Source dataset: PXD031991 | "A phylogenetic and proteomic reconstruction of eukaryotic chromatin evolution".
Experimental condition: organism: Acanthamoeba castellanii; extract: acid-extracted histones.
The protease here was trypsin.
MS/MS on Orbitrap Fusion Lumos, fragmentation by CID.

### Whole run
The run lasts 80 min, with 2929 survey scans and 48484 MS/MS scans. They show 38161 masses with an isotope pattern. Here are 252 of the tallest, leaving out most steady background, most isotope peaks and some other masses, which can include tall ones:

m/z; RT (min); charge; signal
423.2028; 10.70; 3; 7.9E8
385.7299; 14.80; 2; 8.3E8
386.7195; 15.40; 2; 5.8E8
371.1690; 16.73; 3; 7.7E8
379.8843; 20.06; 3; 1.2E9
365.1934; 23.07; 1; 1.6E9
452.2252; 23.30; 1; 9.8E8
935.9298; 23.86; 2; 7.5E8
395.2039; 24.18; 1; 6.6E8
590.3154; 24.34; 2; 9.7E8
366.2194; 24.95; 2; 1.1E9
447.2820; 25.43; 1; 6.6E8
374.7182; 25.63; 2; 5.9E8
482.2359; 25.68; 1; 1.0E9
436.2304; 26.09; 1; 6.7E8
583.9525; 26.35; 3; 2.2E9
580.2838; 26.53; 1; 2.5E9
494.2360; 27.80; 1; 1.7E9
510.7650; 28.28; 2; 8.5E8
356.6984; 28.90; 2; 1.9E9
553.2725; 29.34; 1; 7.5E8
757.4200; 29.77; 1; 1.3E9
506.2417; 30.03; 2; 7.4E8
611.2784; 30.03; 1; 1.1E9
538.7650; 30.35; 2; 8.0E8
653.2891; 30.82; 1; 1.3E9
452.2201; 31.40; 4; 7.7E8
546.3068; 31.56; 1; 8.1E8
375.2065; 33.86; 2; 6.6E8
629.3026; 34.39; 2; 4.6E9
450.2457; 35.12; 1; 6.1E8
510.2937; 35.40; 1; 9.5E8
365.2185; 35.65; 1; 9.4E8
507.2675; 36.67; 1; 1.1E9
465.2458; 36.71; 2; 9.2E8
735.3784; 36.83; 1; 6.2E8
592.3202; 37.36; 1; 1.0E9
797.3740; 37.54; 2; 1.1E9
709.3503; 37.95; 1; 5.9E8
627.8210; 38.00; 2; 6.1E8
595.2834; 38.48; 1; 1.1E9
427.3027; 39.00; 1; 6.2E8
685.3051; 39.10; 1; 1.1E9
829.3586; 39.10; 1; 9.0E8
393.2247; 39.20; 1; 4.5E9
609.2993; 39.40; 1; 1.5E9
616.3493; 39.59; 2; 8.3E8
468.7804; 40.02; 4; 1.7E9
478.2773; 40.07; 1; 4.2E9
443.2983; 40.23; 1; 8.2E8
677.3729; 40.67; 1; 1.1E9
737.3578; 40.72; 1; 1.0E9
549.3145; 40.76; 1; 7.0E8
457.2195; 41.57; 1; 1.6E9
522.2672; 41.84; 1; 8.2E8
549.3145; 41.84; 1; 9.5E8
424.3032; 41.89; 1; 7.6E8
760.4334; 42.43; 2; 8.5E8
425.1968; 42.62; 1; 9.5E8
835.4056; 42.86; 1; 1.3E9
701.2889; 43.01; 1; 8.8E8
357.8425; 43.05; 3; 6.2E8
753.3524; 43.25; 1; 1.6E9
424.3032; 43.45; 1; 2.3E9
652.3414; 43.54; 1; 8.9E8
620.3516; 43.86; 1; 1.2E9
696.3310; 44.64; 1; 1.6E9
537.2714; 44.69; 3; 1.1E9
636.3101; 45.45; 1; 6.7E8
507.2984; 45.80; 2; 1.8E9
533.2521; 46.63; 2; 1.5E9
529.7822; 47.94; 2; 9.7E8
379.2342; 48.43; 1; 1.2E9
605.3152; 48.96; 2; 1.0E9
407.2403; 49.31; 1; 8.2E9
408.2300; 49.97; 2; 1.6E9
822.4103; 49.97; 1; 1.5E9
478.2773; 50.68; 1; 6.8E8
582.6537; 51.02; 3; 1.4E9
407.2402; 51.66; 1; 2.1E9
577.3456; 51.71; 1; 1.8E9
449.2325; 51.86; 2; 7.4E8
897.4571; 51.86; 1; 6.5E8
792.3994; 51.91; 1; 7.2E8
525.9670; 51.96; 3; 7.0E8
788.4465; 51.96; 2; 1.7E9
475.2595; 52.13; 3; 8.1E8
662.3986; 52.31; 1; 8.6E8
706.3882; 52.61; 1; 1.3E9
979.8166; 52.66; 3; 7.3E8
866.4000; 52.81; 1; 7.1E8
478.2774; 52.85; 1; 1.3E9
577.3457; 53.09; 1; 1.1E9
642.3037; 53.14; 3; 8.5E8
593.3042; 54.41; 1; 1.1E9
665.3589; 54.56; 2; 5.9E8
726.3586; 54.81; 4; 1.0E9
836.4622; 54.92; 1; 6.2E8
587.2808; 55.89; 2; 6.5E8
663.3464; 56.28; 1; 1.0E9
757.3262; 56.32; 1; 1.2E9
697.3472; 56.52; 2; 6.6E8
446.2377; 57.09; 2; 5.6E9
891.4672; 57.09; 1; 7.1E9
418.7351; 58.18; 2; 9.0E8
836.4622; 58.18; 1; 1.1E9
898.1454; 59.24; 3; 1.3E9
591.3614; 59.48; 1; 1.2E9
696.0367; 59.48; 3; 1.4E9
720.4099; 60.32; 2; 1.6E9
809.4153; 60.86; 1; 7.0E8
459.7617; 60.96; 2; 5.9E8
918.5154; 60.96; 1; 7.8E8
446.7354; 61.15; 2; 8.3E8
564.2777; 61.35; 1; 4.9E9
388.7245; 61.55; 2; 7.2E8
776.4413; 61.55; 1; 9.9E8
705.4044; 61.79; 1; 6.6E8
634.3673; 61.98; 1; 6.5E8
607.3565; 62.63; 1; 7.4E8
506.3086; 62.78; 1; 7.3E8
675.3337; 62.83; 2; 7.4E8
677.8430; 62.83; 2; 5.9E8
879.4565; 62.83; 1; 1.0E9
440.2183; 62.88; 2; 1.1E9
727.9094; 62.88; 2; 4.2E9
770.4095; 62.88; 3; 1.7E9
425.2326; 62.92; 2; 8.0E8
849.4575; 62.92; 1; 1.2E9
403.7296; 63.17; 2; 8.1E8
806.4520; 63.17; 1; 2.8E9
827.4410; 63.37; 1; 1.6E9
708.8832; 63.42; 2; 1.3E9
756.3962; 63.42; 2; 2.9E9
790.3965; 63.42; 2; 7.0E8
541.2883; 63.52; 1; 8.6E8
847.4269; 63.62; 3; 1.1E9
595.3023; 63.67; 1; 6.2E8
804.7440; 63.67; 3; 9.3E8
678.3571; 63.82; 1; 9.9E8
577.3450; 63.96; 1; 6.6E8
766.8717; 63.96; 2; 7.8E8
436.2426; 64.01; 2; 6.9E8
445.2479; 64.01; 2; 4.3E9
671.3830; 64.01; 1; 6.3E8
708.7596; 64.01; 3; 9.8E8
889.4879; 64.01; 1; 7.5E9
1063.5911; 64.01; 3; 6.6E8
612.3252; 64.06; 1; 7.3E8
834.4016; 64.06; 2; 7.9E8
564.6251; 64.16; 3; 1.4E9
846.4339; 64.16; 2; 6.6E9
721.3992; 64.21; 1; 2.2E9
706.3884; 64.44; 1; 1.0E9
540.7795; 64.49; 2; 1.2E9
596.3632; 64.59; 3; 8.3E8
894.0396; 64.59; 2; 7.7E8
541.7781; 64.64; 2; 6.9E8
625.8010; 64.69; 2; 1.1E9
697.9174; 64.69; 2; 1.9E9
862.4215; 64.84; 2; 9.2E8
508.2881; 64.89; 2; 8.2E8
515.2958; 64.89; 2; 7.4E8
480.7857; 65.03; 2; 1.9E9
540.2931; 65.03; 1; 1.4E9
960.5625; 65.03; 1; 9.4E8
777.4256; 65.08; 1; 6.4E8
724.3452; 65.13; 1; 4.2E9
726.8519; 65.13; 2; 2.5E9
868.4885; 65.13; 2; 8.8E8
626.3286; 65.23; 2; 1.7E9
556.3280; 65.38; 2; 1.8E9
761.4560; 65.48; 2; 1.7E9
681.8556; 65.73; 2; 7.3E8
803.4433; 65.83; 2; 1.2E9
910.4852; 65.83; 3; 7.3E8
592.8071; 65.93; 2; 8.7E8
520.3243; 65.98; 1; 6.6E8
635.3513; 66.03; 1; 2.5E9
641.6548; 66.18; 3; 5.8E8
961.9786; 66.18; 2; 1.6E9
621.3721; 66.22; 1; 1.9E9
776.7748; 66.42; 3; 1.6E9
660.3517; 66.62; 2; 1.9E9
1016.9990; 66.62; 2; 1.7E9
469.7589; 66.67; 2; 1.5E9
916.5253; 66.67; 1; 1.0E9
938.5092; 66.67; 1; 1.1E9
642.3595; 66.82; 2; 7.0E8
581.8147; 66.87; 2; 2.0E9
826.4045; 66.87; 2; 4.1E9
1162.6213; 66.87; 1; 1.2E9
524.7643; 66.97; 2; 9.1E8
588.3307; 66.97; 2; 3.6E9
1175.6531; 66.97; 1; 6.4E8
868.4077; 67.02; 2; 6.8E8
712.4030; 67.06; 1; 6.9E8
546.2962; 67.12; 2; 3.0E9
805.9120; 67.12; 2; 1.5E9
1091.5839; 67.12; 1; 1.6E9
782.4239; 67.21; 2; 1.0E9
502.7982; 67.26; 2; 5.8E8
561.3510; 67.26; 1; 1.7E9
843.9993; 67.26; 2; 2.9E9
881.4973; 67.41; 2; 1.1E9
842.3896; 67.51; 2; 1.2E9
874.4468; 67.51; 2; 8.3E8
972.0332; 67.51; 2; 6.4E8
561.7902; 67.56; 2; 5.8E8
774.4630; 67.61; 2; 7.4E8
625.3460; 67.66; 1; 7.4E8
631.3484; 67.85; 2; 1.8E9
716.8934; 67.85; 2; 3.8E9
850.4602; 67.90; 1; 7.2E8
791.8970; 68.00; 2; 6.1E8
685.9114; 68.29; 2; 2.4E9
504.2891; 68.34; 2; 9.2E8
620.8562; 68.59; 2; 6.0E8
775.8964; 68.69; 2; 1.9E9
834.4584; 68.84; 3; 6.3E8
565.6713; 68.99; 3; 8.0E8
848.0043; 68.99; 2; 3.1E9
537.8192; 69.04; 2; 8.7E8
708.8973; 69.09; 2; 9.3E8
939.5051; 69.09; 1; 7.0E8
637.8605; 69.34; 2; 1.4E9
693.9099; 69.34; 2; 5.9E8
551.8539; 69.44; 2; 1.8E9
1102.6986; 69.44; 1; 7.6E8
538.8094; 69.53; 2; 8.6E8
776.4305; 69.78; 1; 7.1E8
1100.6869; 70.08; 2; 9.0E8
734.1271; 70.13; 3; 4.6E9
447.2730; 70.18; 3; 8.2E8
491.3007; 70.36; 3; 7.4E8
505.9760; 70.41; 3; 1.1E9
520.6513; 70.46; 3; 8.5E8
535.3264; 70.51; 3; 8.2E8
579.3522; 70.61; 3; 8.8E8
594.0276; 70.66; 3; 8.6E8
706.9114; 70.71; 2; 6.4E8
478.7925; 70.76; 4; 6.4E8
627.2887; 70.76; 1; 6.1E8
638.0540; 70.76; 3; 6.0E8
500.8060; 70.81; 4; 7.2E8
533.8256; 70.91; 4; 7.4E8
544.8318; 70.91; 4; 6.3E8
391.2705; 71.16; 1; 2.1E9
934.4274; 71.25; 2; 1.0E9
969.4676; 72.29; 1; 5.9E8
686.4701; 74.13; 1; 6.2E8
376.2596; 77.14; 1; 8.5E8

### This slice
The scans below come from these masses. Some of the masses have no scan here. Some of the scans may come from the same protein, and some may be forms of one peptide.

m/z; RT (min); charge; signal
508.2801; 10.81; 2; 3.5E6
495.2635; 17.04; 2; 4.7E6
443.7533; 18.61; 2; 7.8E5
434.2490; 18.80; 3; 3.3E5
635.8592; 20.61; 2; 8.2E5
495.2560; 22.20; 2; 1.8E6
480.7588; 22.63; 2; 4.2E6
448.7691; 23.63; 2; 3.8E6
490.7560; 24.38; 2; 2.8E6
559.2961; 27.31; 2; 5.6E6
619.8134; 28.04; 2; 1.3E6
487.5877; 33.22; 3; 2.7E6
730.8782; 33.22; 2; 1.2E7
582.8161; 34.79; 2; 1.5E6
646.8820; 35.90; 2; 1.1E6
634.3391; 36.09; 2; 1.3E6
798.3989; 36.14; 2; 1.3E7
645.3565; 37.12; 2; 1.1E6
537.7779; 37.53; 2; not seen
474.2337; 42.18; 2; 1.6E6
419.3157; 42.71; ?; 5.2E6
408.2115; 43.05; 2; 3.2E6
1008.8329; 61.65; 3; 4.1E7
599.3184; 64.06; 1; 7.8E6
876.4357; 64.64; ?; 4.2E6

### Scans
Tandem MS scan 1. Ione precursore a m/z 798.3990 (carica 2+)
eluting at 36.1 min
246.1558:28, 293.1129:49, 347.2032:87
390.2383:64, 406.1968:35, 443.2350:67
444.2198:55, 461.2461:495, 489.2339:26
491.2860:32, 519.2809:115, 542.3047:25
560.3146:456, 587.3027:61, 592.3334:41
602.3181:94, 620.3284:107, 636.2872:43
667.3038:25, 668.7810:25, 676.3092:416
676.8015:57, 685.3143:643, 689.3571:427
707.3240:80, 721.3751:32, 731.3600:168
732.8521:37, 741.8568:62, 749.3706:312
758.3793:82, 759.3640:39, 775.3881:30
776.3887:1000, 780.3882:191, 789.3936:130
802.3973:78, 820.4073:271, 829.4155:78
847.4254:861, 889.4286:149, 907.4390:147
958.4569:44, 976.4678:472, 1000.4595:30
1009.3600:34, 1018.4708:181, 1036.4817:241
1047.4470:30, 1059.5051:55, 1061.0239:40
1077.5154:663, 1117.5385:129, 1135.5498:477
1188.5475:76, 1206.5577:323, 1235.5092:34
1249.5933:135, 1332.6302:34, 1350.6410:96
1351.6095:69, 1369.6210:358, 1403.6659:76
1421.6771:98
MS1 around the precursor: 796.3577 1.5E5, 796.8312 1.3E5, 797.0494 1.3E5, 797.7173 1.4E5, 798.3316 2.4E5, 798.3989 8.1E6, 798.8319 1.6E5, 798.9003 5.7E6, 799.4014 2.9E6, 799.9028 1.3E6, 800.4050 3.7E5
Peak labels: 246.1558 is y2+ +AR; 347.2032 is y3+ +T; 461.2461 is y4+ +N; 560.3146 is y5+ +V; 689.3571 is y6+ +E; 776.3887 is y7+ +S; 847.4254 is y8+ +A; 976.4678 is y9+ +E; 1077.5154 is y10+ +T; 1206.5577 is y11+ +E; 1369.6210 is y12+ +Y; 685.3143 is y12++; 741.8568 is y13++ +L; 390.2383 is b3+ +ILY; 519.2809 is b4+ +E; 620.3284 is b5+ +T; 749.3706 is b6+ +E; 820.4073 is b7+ +A; 907.4390 is b8+ +S; 1036.4817 is b9+ +E; 1135.5498 is b10+ +V; 1249.5933 is b11+ +N; 1350.6410 is b12+ +T; 1421.6771 is b13+ +A; 443.2350 is y4-H2O+; 444.2198 is y4-NH3+; 542.3047 is y5-H2O+; 758.3793 is y7-H2O+; 759.3640 is y7-NH3+; 829.4155 is y8-H2O+; 958.4569 is y9-H2O+; 1059.5051 is y10-H2O+; 1188.5475 is y11-H2O+; 1351.6095 is y12-H2O+; 676.3092 is y12-H2O++; 676.8015 is y12-NH3++; 732.8521 is y13-H2O++; 602.3181 is b5-H2O+; 731.3600 is b6-H2O+; 802.3973 is b7-H2O+; 889.4286 is b8-H2O+; 1018.4708 is b9-H2O+; 1117.5385 is b10-H2O+; 1332.6302 is b12-H2O+; 1403.6659 is b13-H2O+; 491.2860 is a4+; 592.3334 is a5+; 721.3751 is a6+; 789.3936 is precursor-H2O++; 293.1129 is internal YE; 406.1968 is internal LYE
Suggested sequence: ILYETEASEVNTAR, confident
Protein: Large ribosomal subunit protein uL23 (rpl23p, A0A060HMA4, Nitrososphaera viennensis)

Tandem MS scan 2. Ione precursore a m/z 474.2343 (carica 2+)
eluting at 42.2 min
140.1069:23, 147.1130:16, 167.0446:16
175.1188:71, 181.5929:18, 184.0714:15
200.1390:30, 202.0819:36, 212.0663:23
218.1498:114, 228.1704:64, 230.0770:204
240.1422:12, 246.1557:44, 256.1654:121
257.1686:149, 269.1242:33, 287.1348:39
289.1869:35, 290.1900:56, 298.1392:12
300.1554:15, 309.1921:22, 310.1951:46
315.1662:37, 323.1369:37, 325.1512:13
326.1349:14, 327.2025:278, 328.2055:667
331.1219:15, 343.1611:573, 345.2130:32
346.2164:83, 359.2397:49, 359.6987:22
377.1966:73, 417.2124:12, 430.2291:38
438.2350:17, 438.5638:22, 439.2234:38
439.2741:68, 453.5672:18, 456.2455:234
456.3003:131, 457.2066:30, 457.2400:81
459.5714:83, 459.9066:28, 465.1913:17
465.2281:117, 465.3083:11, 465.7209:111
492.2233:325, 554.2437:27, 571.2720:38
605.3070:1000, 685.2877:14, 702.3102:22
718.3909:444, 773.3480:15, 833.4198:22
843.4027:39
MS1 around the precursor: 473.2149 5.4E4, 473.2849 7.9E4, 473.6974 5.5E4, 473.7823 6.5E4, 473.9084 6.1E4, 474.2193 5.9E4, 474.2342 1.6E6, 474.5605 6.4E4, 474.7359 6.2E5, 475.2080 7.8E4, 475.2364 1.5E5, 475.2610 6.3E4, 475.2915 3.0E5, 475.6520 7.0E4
Peak labels: 175.1188 is y1+ +R; 246.1557 is y2+ +A; 377.1966 is y3+ +M; 492.2233 is y4+ +D; 605.3070 is y5+ +L; 718.3909 is y6+ +I; 359.6987 is y6++; 833.4198 is y7+ +D; 417.2124 is y7++; 230.0770 is b2+ +ND; 343.1611 is b3+ +I; 456.2455 is b4+ +L; 571.2720 is b5+ +D; 702.3102 is b6+ +M; 773.3480 is b7+ +A; 212.0663 is b2-H2O+; 325.1512 is b3-H2O+; 326.1349 is b3-NH3+; 438.2350 is b4-H2O+; 554.2437 is b5-NH3+; 685.2877 is b6-NH3+; 202.0819 is a2+; 315.1662 is a3+; 465.2281 is precursor-H2O++; 465.7209 is precursor-NH3++
Suggested sequence: NDILDMAR, confident
Protein: Peptidase (NVIE_000010, A0A060HLW8, Nitrososphaera viennensis)

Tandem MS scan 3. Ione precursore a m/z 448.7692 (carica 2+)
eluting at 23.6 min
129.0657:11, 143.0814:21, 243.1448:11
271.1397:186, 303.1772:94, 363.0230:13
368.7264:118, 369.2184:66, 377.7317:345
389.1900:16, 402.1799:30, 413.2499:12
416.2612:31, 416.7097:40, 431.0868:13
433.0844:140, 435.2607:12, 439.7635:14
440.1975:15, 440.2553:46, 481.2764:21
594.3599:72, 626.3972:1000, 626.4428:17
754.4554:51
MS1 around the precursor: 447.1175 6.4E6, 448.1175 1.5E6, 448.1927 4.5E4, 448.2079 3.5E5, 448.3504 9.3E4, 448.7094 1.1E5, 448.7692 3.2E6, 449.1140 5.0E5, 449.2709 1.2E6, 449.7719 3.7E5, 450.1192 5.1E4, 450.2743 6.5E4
Peak labels: 303.1772 is y3+ +GAR; 416.2612 is y4+ +L; 626.3972 is y6+ +PL; 754.4554 is y7+ +Q; 377.7317 is y7++; 413.2499 is y8++ +A; 143.0814 is b2+ +AA; 271.1397 is b3+ +Q; 481.2764 is b5+ +PL; 594.3599 is b6+ +L; 369.2184 is y7-NH3++; 243.1448 is a3+; 439.7635 is precursor-H2O++; 440.2553 is precursor-NH3++; 129.0657 is internal GA
Suggested sequence: AAQPLLGAR, confident
Protein: Small ribosomal subunit protein eS6 (rps6e, A0A060HTL8, Nitrososphaera viennensis)

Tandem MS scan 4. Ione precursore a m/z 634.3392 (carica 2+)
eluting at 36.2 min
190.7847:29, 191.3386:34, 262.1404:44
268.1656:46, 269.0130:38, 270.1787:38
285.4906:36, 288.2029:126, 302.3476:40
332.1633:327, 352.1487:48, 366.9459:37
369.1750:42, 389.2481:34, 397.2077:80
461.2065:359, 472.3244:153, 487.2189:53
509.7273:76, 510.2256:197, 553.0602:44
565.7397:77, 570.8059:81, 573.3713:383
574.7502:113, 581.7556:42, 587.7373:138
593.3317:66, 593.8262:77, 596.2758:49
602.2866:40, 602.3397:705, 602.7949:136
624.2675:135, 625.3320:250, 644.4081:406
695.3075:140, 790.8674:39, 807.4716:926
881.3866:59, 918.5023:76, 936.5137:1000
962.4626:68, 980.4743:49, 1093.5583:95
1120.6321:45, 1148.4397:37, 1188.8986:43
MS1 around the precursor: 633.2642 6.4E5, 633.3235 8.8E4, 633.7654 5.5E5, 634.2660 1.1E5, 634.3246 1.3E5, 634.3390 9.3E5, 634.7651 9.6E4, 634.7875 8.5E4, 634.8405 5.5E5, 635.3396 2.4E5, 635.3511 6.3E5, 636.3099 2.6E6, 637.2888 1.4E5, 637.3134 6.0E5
Peak labels: 288.2029 is y2+ +IR; 472.3244 is y3+ +K[+56.0262]; 573.3713 is y4+ +T; 644.4081 is y5+ +A; 807.4716 is y6+ +Y; 936.5137 is y7+ +E; 1120.6321 is y8+ +K[+56.0262]; 332.1633 is b2+ +M[+15.9949]K[+56.0262]; 461.2065 is b3+ +E; 624.2675 is b4+ +Y; 695.3075 is b5+ +A; 980.4743 is b7+ +TK[+56.0262]; 1093.5583 is b8+ +I; 918.5023 is y7-H2O+; 268.1656 is b2-CH4SO+; 397.2077 is b3-CH4SO+; 962.4626 is b7-H2O+; 596.2758 is a4+; 602.3397 is precursor-CH4SO++; 625.3320 is precursor-H2O++
Suggested sequence: M[+15.9949]K[+56.0262]EYATK[+56.0262]IR, probable
Protein: Uncharacterized protein (NVIE_002430, A0A060HCI6, Nitrososphaera viennensis)

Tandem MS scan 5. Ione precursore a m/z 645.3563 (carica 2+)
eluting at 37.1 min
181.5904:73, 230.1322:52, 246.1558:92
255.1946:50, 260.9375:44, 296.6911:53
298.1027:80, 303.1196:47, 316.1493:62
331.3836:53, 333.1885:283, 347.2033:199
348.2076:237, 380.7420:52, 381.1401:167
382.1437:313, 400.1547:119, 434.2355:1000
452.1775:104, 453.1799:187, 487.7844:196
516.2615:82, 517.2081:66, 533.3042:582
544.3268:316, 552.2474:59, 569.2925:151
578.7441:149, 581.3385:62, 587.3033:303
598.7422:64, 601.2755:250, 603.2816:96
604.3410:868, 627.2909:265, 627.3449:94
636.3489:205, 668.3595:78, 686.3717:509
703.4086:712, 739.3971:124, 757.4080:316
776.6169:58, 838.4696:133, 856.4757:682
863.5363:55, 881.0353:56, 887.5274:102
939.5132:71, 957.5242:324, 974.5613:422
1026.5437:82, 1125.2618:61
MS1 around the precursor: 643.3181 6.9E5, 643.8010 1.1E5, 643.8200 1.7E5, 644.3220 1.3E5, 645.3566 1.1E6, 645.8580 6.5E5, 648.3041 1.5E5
Peak labels: 246.1558 is y2+ +AR; 333.1885 is y3+ +S; 434.2355 is y4+ +T; 533.3042 is y5+ +V; 604.3410 is y6+ +A; 703.4086 is y7+ +V; 887.5274 is y8+ +K[+56.0262]; 974.5613 is y9+ +S; 487.7844 is y9++; 544.3268 is y10++ +I; 316.1493 is b3+ +SDI; 587.3033 is b5+ +SK[+56.0262]; 686.3717 is b6+ +V; 757.4080 is b7+ +A; 856.4757 is b8+ +V; 957.5242 is b9+ +T; 569.2925 is b5-H2O+; 668.3595 is b6-H2O+; 739.3971 is b7-H2O+; 838.4696 is b8-H2O+; 939.5132 is b9-H2O+; 1026.5437 is b10-H2O+; 636.3489 is precursor-H2O++
Suggested sequence: SDISK[+56.0262]VAVTSAR, probable
Protein: Small ribosomal subunit protein uS2 (rps2p, A0A060HFP8, Nitrososphaera viennensis)

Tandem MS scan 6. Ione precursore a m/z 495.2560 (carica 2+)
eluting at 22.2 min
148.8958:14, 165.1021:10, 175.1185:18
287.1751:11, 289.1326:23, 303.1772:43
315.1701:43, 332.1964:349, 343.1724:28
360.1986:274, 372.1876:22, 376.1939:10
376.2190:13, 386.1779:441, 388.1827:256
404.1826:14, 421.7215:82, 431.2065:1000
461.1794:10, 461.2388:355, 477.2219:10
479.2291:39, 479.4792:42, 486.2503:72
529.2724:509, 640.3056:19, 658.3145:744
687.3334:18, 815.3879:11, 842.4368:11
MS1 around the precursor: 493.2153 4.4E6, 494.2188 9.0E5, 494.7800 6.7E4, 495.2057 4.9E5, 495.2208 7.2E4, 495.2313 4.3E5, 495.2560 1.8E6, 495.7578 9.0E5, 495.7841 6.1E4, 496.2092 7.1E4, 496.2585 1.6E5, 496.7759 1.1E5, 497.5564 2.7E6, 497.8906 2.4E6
Peak labels: 175.1185 is y1+ +R; 303.1772 is y3+ +GA; 529.2724 is y5+ +PE; 658.3145 is y6+ +E; 842.4368 is y7+ +K[+56.0262]; 421.7215 is y7++; 332.1964 is b2+ +FK[+56.0262]; 461.2388 is b3+ +E; 687.3334 is b5+ +PE; 815.3879 is b7+ +GA; 640.3056 is y6-H2O+; 315.1701 is b2-NH3+; 486.2503 is precursor-H2O++
Suggested sequence: FK[+56.0262]EPEGAR, probable
Protein: Large ribosomal subunit protein uL23 (rpl23p, A0A060HMA4, Nitrososphaera viennensis)

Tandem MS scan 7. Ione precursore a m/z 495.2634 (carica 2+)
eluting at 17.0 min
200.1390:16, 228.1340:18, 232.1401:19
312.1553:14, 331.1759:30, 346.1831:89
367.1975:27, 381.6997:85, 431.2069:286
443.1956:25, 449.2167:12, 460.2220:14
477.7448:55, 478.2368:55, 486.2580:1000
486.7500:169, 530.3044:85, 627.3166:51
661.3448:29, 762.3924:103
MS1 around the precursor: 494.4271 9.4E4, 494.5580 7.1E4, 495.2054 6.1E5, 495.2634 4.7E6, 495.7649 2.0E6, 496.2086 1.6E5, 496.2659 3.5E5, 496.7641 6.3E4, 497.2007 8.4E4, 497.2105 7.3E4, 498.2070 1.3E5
Peak labels: 232.1401 is y2+ +GR; 346.1831 is y3+ +N; 530.3044 is y4+ +K[+56.0262]; 661.3448 is y5+ +M; 331.1759 is y5++; 762.3924 is y6+ +T; 381.6997 is y6++; 228.1340 is b2+ +QV; 460.2220 is b4+ +TM; 312.1553 is b3-NH3+; 443.1956 is b4-NH3+; 627.3166 is b5-NH3+; 200.1390 is a2+; 486.2580 is precursor-H2O++; 486.7500 is precursor-NH3++
Suggested sequence: QVTMK[+56.0262]NGR, probable
Protein: DUF5679 domain-containing protein (NVIE_005420, A0A060HME1, Nitrososphaera viennensis)

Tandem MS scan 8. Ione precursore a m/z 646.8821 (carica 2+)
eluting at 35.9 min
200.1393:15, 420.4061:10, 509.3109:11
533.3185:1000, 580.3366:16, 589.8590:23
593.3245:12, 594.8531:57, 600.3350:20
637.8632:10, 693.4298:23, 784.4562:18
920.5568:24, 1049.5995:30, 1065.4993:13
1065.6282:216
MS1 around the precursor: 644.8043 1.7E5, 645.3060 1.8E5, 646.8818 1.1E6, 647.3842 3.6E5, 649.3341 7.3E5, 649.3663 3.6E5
Peak labels: 600.3350 is y5+; 784.4562 is y6+ +K[+56.0262]; 1065.6282 is y8+ +PK[+56.0262]; 533.3185 is y8++; 589.8590 is y9++ +L; 509.3109 is b4+; 693.4298 is b5+ +K[+56.0262]; 920.5568 is b7+ +VQ; 1049.5995 is b8+ +E; 200.1393 is a2+
Suggested sequence: NLPK[+56.0262]K[+56.0262]VQEPK, probable
Protein: 50S ribosomal protein L3 (rpl3p, A0A060HGI5, Nitrososphaera viennensis)

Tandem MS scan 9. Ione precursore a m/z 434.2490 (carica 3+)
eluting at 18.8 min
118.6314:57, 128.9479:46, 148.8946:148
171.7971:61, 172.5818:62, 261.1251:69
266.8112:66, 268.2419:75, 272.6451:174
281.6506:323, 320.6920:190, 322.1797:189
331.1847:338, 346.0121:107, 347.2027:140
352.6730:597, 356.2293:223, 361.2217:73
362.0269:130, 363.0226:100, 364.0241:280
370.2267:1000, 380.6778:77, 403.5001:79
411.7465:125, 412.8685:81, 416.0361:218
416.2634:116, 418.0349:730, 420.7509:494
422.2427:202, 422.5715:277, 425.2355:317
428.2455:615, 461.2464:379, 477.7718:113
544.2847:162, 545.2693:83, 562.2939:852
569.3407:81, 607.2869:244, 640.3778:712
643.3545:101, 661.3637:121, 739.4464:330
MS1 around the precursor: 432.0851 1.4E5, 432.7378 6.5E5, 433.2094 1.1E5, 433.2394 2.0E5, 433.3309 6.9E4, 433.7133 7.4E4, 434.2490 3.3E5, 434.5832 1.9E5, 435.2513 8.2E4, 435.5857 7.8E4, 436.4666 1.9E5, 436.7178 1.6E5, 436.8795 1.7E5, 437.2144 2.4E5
Peak labels: 347.2027 is y3+ +TAR; 461.2464 is y4+ +N; 562.2939 is y5+ +T; 281.6506 is y5++; 661.3637 is y6+ +V; 331.1847 is y6++; 569.3407 is b4+; 640.3778 is b5+ +A; 320.6920 is b5++; 739.4464 is b6+ +V; 370.2267 is b6++; 420.7509 is b7++ +T; 477.7718 is b8++ +N; 544.2847 is y5-H2O+; 545.2693 is y5-NH3+; 272.6451 is y5-H2O++; 643.3545 is y6-H2O+; 322.1797 is y6-H2O++; 361.2217 is b6-H2O++; 411.7465 is b7-H2O++; 428.2455 is precursor-H2O+++
Suggested sequence: K[+56.0262]RDLAVTNTAR, likely / [+56.0262]-KRDLAVTNTAR, unlikely
Protein: Large ribosomal subunit protein uL6 (rpl6p, A0A060HGG4, Nitrososphaera viennensis)

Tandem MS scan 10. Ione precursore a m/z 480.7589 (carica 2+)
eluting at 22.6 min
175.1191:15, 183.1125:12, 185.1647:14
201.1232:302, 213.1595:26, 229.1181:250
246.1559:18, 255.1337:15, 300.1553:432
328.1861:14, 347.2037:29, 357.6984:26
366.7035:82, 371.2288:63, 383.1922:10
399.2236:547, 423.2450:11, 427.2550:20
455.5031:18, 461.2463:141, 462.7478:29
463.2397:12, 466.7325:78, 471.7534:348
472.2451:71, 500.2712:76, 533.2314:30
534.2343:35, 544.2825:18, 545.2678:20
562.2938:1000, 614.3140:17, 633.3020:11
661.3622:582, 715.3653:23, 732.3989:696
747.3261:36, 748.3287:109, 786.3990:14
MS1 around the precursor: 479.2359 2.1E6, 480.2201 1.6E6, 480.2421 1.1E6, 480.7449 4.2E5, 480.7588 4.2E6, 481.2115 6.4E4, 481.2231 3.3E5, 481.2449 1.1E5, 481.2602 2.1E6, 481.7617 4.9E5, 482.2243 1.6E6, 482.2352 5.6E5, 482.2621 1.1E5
Peak labels: 175.1191 is y1+ +R; 246.1559 is y2+ +A; 347.2037 is y3+ +T; 461.2463 is y4+ +N; 562.2938 is y5+ +T; 661.3622 is y6+ +V; 732.3989 is y7+ +A; 366.7035 is y7++; 423.2450 is y8++ +L; 229.1181 is b2+ +DL; 300.1553 is b3+ +A; 399.2236 is b4+ +V; 500.2712 is b5+ +T; 614.3140 is b6+ +N; 715.3653 is b7+ +T; 786.3990 is b8+ +A; 544.2825 is y5-H2O+; 545.2678 is y5-NH3+; 357.6984 is y7-H2O++; 201.1232 is a2+; 371.2288 is a4+; 471.7534 is precursor-H2O++; 472.2451 is precursor-NH3++
Suggested sequence: DLAVTNTAR, confident
Protein: Large ribosomal subunit protein uL6 (rpl6p, A0A060HGG4, Nitrososphaera viennensis)

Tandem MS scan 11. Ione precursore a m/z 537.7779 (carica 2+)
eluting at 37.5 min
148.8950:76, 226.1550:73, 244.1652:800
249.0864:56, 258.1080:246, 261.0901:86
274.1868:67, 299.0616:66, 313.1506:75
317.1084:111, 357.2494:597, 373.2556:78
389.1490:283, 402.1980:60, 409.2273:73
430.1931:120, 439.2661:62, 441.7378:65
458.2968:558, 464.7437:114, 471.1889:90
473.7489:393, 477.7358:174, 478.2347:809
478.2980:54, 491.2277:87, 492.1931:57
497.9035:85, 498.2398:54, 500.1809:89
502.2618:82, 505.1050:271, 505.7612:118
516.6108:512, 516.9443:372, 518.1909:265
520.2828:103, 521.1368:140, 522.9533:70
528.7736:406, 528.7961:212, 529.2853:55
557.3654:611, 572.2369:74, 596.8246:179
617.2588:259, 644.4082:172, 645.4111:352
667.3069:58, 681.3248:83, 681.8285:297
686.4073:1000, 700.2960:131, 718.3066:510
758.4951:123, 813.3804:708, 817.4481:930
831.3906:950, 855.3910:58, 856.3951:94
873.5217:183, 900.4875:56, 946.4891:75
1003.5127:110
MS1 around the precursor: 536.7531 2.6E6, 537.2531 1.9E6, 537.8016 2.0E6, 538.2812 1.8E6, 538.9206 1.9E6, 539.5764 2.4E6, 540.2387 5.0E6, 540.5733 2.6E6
Peak labels: 244.1652 is y2+ +PK; 357.2494 is y3+ +L; 458.2968 is y4+ +T; 557.3654 is y5+ +V; 686.4073 is y6+ +E; 817.4481 is y7+ +M; 409.2273 is y7++; 946.4891 is y8+ +E; 473.7489 is y8++; 1003.5127 is y9+ +G; 502.2618 is y9++; 258.1080 is b3+ +AGE; 389.1490 is b4+ +M; 518.1909 is b5+ +E; 617.2588 is b6+ +V; 718.3066 is b7+ +T; 831.3906 is b8+ +L; 226.1550 is y2-H2O+; 464.7437 is y8-H2O++; 500.1809 is b5-H2O+; 700.2960 is b7-H2O+; 813.3804 is b8-H2O+; 528.7736 is precursor-H2O++; 261.0901 is internal EM
Suggested sequence: AGEMEVTLPK, confident
Protein: Putative Copper binding protein, plastocyanin/azurin family (NVIE_014370, A0A060HJH3, Nitrososphaera viennensis)

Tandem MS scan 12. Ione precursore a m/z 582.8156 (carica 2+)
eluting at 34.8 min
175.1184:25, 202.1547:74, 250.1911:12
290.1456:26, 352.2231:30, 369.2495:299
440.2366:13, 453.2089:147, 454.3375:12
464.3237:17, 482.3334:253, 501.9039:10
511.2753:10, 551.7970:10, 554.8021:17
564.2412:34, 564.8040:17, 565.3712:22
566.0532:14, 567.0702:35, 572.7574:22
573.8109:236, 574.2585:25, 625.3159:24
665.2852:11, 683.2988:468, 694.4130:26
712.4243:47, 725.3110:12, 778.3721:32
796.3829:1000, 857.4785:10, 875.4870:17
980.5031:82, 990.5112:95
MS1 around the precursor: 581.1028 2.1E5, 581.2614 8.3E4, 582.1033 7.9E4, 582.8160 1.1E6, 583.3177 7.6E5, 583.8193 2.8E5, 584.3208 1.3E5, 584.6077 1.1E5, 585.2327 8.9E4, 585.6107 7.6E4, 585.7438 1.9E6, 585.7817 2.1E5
Peak labels: 175.1184 is y1+ +R; 290.1456 is y2+ +D; 453.2089 is y3+ +Y; 683.2988 is y5+ +TE; 796.3829 is y6+ +L; 980.5031 is y7+ +K[+56.0262]; 369.2495 is b2+ +K[+56.0262]K[+56.0262]; 482.3334 is b3+ +L; 712.4243 is b5+ +TE; 875.4870 is b6+ +Y; 990.5112 is b7+ +D; 564.2412 is y4-H2O+; 665.2852 is y5-H2O+; 778.3721 is y6-H2O+; 352.2231 is b2-NH3+; 464.3237 is b3-H2O+; 565.3712 is b4-H2O+; 694.4130 is b5-H2O+; 857.4785 is b6-H2O+; 454.3375 is a3+; 573.8109 is precursor-H2O++
Suggested sequence: K[+56.0262]K[+56.0262]LTEYDR, likely / [+56.0262]-KK[+56.0262]LTEYDR, unlikely
Protein: 30S ribosomal protein S9 (rps9p, A0A060HLY8, Nitrososphaera viennensis)

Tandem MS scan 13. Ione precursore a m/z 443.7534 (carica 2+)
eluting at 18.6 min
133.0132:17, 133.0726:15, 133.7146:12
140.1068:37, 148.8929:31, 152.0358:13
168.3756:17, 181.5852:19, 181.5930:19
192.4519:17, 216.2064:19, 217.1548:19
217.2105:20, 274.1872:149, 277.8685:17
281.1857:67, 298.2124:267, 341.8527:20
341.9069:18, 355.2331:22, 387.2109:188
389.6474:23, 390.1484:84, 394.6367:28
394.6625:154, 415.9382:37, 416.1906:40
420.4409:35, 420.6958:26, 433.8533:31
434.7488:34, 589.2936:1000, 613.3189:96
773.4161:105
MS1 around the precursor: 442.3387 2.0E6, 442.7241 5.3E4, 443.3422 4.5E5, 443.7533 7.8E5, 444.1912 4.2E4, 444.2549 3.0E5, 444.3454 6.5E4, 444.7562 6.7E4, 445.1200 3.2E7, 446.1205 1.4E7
Peak labels: 274.1872 is y2+ +VR; 589.2936 is y5+ +GEE; 773.4161 is y6+ +K[+56.0262]; 387.2109 is y6++; 298.2124 is b2+ +IK[+56.0262]; 355.2331 is b3+ +G; 613.3189 is b5+ +EE; 281.1857 is b2-NH3+; 434.7488 is precursor-H2O++
Suggested sequence: IK[+56.0262]GEEVR, probable
Protein: Exosome complex component Rrp42 (ecx2, A0A060HBQ2, Nitrososphaera viennensis)

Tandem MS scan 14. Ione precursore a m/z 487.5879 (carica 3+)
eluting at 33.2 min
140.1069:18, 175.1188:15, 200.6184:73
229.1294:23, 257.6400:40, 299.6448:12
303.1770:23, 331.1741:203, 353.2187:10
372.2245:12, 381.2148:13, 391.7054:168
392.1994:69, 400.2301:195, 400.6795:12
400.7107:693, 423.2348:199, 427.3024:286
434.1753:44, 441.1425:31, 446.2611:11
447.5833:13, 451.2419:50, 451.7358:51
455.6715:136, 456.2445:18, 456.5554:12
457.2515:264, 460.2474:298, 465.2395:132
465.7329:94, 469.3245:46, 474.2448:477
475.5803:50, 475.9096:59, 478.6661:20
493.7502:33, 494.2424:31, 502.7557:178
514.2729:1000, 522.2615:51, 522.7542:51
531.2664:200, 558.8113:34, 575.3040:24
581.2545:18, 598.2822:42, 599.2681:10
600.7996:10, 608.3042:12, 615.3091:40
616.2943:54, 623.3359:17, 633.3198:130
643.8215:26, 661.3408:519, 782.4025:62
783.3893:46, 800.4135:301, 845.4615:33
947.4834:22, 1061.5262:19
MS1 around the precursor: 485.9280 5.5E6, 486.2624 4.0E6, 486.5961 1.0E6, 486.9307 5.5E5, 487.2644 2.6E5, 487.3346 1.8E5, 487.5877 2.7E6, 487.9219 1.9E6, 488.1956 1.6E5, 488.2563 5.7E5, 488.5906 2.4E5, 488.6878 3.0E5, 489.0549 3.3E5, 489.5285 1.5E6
Peak labels: 175.1188 is y1+ +R; 303.1770 is y3+ +GA; 400.2301 is y4+ +P; 200.6184 is y4++; 457.2515 is y5+ +G; 229.1294 is y5++; 514.2729 is y6+ +G; 257.6400 is y6++; 661.3408 is y7+ +F; 331.1741 is y7++; 845.4615 is y8+ +K[+56.0262]; 423.2348 is y8++; 558.8113 is y10++ +SK[+56.0262]; 623.3359 is y11++ +E; 616.2943 is b5+; 800.4135 is b6+ +K[+56.0262]; 400.7107 is b6++; 947.4834 is b7+ +F; 474.2448 is b7++; 502.7557 is b8++ +G; 1061.5262 is b9+ +G; 531.2664 is b9++; 608.3042 is b11++ +PG; 643.8215 is b12++ +A; 598.2822 is b5-H2O+; 599.2681 is b5-NH3+; 299.6448 is b5-H2O++; 782.4025 is b6-H2O+; 783.3893 is b6-NH3+; 391.7054 is b6-H2O++; 392.1994 is b6-NH3++; 465.2395 is b7-H2O++; 465.7329 is b7-NH3++; 493.7502 is b8-H2O++; 494.2424 is b8-NH3++; 522.2615 is b9-H2O++; 522.7542 is b9-NH3++
Suggested sequence: QSESK[+56.0262]K[+56.0262]FGGPGAR, probable
Protein: 30S ribosomal protein S9 (rps9p, A0A060HLY8, Nitrososphaera viennensis)

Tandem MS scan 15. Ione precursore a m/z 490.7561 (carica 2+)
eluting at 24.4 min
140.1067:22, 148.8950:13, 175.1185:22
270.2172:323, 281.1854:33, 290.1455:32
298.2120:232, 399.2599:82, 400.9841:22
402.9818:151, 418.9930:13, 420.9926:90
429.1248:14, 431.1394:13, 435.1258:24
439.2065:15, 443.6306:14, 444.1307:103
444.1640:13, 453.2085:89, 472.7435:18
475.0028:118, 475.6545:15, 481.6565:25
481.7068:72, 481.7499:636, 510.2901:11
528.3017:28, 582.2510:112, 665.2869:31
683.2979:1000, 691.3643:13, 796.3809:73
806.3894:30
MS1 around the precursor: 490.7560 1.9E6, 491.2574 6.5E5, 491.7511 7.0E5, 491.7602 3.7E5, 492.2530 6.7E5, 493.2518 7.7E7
Peak labels: 175.1185 is y1+ +R; 290.1455 is y2+ +D; 453.2085 is y3+ +Y; 582.2510 is y4+ +E; 683.2979 is y5+ +T; 796.3809 is y6+ +L; 298.2120 is b2+ +K[+56.0262]L; 399.2599 is b3+ +T; 528.3017 is b4+ +E; 691.3643 is b5+ +Y; 806.3894 is b6+ +D; 665.2869 is y5-H2O+; 281.1854 is b2-NH3+; 510.2901 is b4-H2O+; 270.2172 is a2+; 481.7499 is precursor-H2O++
Suggested sequence: K[+56.0262]LTEYDR, probable
Protein: 30S ribosomal protein S9 (rps9p, A0A060HLY8, Nitrososphaera viennensis)

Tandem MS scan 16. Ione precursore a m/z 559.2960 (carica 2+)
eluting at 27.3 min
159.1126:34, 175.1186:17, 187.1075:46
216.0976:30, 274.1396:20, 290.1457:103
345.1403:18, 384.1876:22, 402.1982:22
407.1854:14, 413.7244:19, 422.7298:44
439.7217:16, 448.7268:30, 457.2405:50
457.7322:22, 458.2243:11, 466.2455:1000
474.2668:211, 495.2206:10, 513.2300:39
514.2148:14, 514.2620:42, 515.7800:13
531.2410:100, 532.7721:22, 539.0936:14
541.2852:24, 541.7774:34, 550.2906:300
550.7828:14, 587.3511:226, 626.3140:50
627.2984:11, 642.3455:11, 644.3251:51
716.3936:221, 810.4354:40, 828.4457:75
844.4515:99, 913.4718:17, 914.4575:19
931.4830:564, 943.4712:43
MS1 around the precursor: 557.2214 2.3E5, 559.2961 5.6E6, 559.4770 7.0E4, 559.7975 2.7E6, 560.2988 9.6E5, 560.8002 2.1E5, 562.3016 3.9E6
Peak labels: 175.1186 is y1+ +R; 290.1457 is y2+ +D; 474.2668 is y3+ +K[+56.0262]; 587.3511 is y4+ +L; 716.3936 is y5+ +E; 844.4515 is y6+ +Q; 422.7298 is y6++; 931.4830 is y7+ +S; 466.2455 is y7++; 515.7800 is y8++ +V; 187.1075 is b2+ +SV; 274.1396 is b3+ +S; 402.1982 is b4+ +Q; 531.2410 is b5+ +E; 644.3251 is b6+ +L; 828.4457 is b7+ +K[+56.0262]; 943.4712 is b8+ +D; 457.2405 is y3-NH3+; 413.7244 is y6-H2O++; 913.4718 is y7-H2O+; 914.4575 is y7-NH3+; 457.7322 is y7-NH3++; 384.1876 is b4-H2O+; 513.2300 is b5-H2O+; 514.2148 is b5-NH3+; 626.3140 is b6-H2O+; 627.2984 is b6-NH3+; 810.4354 is b7-H2O+; 159.1126 is a2+; 550.2906 is precursor-H2O++; 550.7828 is precursor-NH3++; 216.0976 is internal SQ; 345.1403 is internal SQE; 458.2243 is internal SQEL
Suggested sequence: SVSQELK[+56.0262]DR, probable
Protein: Small ribosomal subunit protein eS6 (rps6e, A0A060HTL8, Nitrososphaera viennensis)

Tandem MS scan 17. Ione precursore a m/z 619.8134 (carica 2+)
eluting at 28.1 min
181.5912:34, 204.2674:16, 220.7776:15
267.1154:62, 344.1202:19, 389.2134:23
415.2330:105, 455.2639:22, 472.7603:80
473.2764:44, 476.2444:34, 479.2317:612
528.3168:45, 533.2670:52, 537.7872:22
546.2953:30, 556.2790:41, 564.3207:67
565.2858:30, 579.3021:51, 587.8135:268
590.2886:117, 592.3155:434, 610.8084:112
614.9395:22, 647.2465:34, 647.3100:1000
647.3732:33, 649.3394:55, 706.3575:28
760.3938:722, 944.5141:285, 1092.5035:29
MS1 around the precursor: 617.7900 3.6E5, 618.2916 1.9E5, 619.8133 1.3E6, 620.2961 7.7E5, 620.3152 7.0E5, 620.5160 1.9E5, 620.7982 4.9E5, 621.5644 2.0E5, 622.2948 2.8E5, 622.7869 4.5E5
Peak labels: 389.2134 is y5+; 476.2444 is y6+ +S; 533.2670 is y7+ +G; 590.2886 is y8+ +G; 647.3100 is y9+ +G; 760.3938 is y10+ +I; 944.5141 is y11+ +K[+56.0262]; 472.7603 is y11++; 546.2953 is y12++ +F; 479.2317 is b3+ +M[+15.9949]FK[+56.0262]; 592.3155 is b4+ +I; 649.3394 is b5+ +G; 706.3575 is b6+ +G; 1092.5035 is b12+; 537.7872 is y12-NH3++; 415.2330 is b3-CH4SO+; 528.3168 is b4-CH4SO+; 267.1154 is a2+; 564.3207 is a4+; 587.8135 is precursor-CH4SO++; 610.8084 is precursor-H2O++
Suggested sequence: M[+15.9949]FK[+56.0262]IGGGSGGGAK, probable
Protein: DUF5679 domain-containing protein (NVIE_005420, A0A060HME1, Nitrososphaera viennensis)

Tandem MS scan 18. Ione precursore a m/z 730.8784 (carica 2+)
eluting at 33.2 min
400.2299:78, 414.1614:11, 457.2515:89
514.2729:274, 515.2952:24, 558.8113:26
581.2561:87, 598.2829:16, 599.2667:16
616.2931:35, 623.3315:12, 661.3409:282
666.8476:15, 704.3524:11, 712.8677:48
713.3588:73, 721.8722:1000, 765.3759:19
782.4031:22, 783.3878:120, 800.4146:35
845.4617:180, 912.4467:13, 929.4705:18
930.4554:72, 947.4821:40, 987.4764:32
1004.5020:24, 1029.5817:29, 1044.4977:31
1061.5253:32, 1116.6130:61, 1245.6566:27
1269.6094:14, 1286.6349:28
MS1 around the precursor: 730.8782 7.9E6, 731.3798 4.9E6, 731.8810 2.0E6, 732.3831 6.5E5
The same neutral mass as scan 14, at another charge and at about the same time. The peaks in common include that scan's b9+, y4+, y5+, y6+, y7+, y8+, y10++ and y11++.
Peak labels: 400.2299 is y4+; 457.2515 is y5+ +G; 514.2729 is y6+ +G; 661.3409 is y7+ +F; 845.4617 is y8+ +K[+56.0262]; 1029.5817 is y9+ +K[+56.0262]; 515.2952 is y9++; 1116.6130 is y10+ +S; 558.8113 is y10++; 1245.6566 is y11+ +E; 623.3315 is y11++; 666.8476 is y12++ +S; 616.2931 is b5+; 800.4146 is b6+ +K[+56.0262]; 947.4821 is b7+ +F; 1004.5020 is b8+ +G; 1061.5253 is b9+ +G; 1286.6349 is b12+ +PGA; 414.1614 is b4-H2O+; 598.2829 is b5-H2O+; 599.2667 is b5-NH3+; 782.4031 is b6-H2O+; 783.3878 is b6-NH3+; 929.4705 is b7-H2O+; 930.4554 is b7-NH3+; 987.4764 is b8-NH3+; 1044.4977 is b9-NH3+; 1269.6094 is b12-NH3+; 721.8722 is precursor-H2O++
Suggested sequence: QSESK[+56.0262]K[+56.0262]FGGPGAR, probable
Protein: 30S ribosomal protein S9 (rps9p, A0A060HLY8, Nitrososphaera viennensis)

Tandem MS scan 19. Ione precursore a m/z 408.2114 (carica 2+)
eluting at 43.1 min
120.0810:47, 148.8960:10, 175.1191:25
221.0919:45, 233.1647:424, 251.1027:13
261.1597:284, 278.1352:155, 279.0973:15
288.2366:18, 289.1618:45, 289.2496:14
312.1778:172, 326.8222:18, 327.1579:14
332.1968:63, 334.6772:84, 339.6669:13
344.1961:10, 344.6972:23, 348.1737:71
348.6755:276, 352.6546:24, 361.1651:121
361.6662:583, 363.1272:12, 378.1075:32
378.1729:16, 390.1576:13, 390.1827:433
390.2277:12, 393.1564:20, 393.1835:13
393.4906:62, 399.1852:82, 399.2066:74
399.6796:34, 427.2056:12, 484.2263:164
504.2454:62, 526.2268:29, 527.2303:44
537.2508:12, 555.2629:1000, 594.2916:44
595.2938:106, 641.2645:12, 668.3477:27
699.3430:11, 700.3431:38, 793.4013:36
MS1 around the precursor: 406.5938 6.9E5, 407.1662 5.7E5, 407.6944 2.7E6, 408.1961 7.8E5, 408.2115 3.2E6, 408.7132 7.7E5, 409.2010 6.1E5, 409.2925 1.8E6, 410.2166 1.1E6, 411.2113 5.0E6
Peak labels: 175.1191 is y1+ +R; 312.1778 is y2+ +H; 427.2056 is y3+ +D; 484.2263 is y4+ +G; 555.2629 is y5+ +A; 278.1352 is y5++; 668.3477 is y6+ +L; 334.6772 is y6++; 261.1597 is b2+ +FL; 332.1968 is b3+ +A; 504.2454 is b5+ +GD; 537.2508 is y5-H2O+; 233.1647 is a2+; 399.2066 is precursor-H2O++; 120.0810 is immonium F
Suggested sequence: FLAGDHR, confident
Protein: 30S ribosomal protein S9 (rps9p, A0A060HLY8, Nitrososphaera viennensis) (or a close relative)

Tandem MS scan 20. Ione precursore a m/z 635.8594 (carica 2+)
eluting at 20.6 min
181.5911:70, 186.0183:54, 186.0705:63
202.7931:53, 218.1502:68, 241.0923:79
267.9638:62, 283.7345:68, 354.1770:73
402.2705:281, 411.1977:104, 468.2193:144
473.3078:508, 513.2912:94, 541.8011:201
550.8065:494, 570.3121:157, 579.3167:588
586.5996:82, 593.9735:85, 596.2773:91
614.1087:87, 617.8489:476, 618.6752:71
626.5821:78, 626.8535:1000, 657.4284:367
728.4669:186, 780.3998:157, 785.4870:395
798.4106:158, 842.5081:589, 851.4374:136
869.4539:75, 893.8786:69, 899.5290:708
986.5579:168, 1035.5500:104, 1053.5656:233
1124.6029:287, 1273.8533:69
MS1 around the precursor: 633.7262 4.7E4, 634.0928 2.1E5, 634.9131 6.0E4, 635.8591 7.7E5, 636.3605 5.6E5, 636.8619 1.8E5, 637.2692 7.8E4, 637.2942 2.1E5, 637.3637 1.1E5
Peak labels: 218.1502 is y2+ +AK; 402.2705 is y3+ +K[+56.0262]; 473.3078 is y4+ +A; 657.4284 is y5+ +K[+56.0262]; 728.4669 is y6+ +A; 785.4870 is y7+ +G; 842.5081 is y8+ +G; 899.5290 is y9+ +G; 986.5579 is y10+ +S; 550.8065 is y12++ +GG; 579.3167 is y13++ +G; 798.4106 is b10+; 869.4539 is b11+ +A; 1053.5656 is b12+ +K[+56.0262]; 1124.6029 is b13+ +A; 513.2912 is y11-H2O++; 541.8011 is y12-H2O++; 570.3121 is y13-H2O++; 354.1770 is b5-H2O+; 411.1977 is b6-H2O+; 468.2193 is b7-H2O+; 596.2773 is b9-H2O+; 780.3998 is b10-H2O+; 851.4374 is b11-H2O+; 1035.5500 is b12-H2O+; 626.8535 is precursor-H2O++
Suggested sequence: IGGGSGGGAK[+56.0262]AK[+56.0262]AK, probable
Protein: DUF5679 domain-containing protein (NVIE_005420, A0A060HME1, Nitrososphaera viennensis)

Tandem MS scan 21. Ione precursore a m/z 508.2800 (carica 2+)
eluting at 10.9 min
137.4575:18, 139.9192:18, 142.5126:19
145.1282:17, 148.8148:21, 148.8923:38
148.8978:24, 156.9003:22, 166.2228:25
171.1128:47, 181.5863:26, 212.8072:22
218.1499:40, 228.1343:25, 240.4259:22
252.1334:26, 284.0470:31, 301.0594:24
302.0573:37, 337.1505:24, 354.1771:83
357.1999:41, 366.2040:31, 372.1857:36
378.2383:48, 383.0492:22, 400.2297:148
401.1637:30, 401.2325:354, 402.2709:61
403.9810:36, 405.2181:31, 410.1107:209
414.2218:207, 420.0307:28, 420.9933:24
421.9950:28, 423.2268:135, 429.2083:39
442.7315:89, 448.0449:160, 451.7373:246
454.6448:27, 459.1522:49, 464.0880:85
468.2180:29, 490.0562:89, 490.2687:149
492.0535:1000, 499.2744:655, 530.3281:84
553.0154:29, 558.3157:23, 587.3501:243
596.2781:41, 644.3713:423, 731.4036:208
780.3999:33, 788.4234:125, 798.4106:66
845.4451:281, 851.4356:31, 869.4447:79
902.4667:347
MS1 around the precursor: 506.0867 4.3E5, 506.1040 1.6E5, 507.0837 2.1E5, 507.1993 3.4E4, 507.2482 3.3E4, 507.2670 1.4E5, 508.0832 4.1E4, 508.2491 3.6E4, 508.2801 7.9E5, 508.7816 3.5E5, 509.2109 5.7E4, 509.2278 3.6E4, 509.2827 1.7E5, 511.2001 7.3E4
Relative to scan 20, the neutral mass is about 255.16 Da lighter. Shared peaks include scan 20's b10+, b11+, y2+ and y3+. Moved by the same mass, divided by the ion's charge: scan 20's y7+ to 530.3281 (y5+ here), y8+ to 587.3501 (y6+ here), y9+ to 644.3713 (y7+ here), y10+ to 731.4036 (y8+ here), y12++ to 423.2268 (y10++ here).
Peak labels: 218.1499 is y2+ +AK; 402.2709 is y3+ +K[+56.0262]; 530.3281 is y5+ +GA; 587.3501 is y6+ +G; 644.3713 is y7+ +G; 731.4036 is y8+ +S; 366.2040 is y8++; 788.4234 is y9+ +G; 845.4451 is y10+ +G; 423.2268 is y10++; 902.4667 is y11+ +G; 451.7373 is y11++; 171.1128 is b2+ +IG; 228.1343 is b3+ +G; 372.1857 is b5+ +GS; 429.2083 is b6+ +G; 798.4106 is b10+; 869.4447 is b11+ +A; 357.1999 is y8-H2O++; 414.2218 is y10-H2O++; 442.7315 is y11-H2O++; 354.1771 is b5-H2O+; 468.2180 is b7-H2O+; 596.2781 is b9-H2O+; 780.3999 is b10-H2O+; 851.4356 is b11-H2O+; 499.2744 is precursor-H2O++
Suggested sequence: IGGGSGGGAK[+56.0262]AK, probable
Protein: DUF5679 domain-containing protein (NVIE_005420, A0A060HME1, Nitrososphaera viennensis)

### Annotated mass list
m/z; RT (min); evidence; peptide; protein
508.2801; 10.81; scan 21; IGGGSGGGAK[+56.0262]AK; DUF5679 domain-containing protein (A0A060HME1)
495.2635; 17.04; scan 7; QVTMK[+56.0262]NGR; DUF5679 domain-containing protein (A0A060HME1)
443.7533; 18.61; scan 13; IK[+56.0262]GEEVR; ecx2
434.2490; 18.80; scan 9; K[+56.0262]RDLAVTNTAR (site uncertain); rpl6p
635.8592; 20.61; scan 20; IGGGSGGGAK[+56.0262]AK[+56.0262]AK; DUF5679 domain-containing protein (A0A060HME1)
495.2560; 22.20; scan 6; FK[+56.0262]EPEGAR; rpl23p
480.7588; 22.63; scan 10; DLAVTNTAR; rpl6p
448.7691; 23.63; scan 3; AAQPLLGAR; rps6e
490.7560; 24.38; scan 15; K[+56.0262]LTEYDR; rps9p
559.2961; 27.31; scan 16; SVSQELK[+56.0262]DR; rps6e
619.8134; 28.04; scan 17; M[+15.9949]FK[+56.0262]IGGGSGGGAK; DUF5679 domain-containing protein (A0A060HME1)
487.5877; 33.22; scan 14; QSESK[+56.0262]K[+56.0262]FGGPGAR; rps9p
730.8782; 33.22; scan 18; QSESK[+56.0262]K[+56.0262]FGGPGAR; rps9p
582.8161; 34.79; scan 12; K[+56.0262]K[+56.0262]LTEYDR (site uncertain); rps9p
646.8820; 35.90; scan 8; NLPK[+56.0262]K[+56.0262]VQEPK; rpl3p
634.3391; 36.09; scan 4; M[+15.9949]K[+56.0262]EYATK[+56.0262]IR; Uncharacterized protein (A0A060HCI6)
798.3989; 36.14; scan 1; ILYETEASEVNTAR; rpl23p
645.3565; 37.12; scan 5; SDISK[+56.0262]VAVTSAR; rps2p
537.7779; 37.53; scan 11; AGEMEVTLPK; Putative Copper binding protein, plastocyanin/azurin family (A0A060HJH3)
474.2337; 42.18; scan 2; NDILDMAR; Peptidase (A0A060HLW8)
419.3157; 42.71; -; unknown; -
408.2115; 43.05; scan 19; FLAGDHR; rps9p (or a close relative)
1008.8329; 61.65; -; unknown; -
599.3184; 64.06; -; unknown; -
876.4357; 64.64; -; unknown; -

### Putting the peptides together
- Scans 1 and 6: 2 peptides of Large ribosomal subunit protein uL23 (rpl23p, A0A060HMA4, Nitrososphaera viennensis). These scans cover residues 70-83 and 94-101 of its 110 residues.
- Scans 3 and 16: 2 peptides of Small ribosomal subunit protein eS6 (rps6e, A0A060HTL8, Nitrososphaera viennensis). These scans cover residues 15-32 of its 142 residues.
- Scans 7, 17, 20 and 21: 4 peptides of DUF5679 domain-containing protein (NVIE_005420, A0A060HME1, Nitrososphaera viennensis). These scans cover residues 21-28 and 42-58 of its 74 residues.
- Scans 9 and 10: 2 peptides of Large ribosomal subunit protein uL6 (rpl6p, A0A060HGG4, Nitrososphaera viennensis). These scans cover residues 67-77 of its 187 residues.
- Scans 12, 14, 15, 18 and 19: 4 peptides of 30S ribosomal protein S9 (rps9p, A0A060HLY8, Nitrososphaera viennensis). These scans cover residues 120-127 and 129-148 of its 156 residues. 1 of the peptides could also come from a close relative.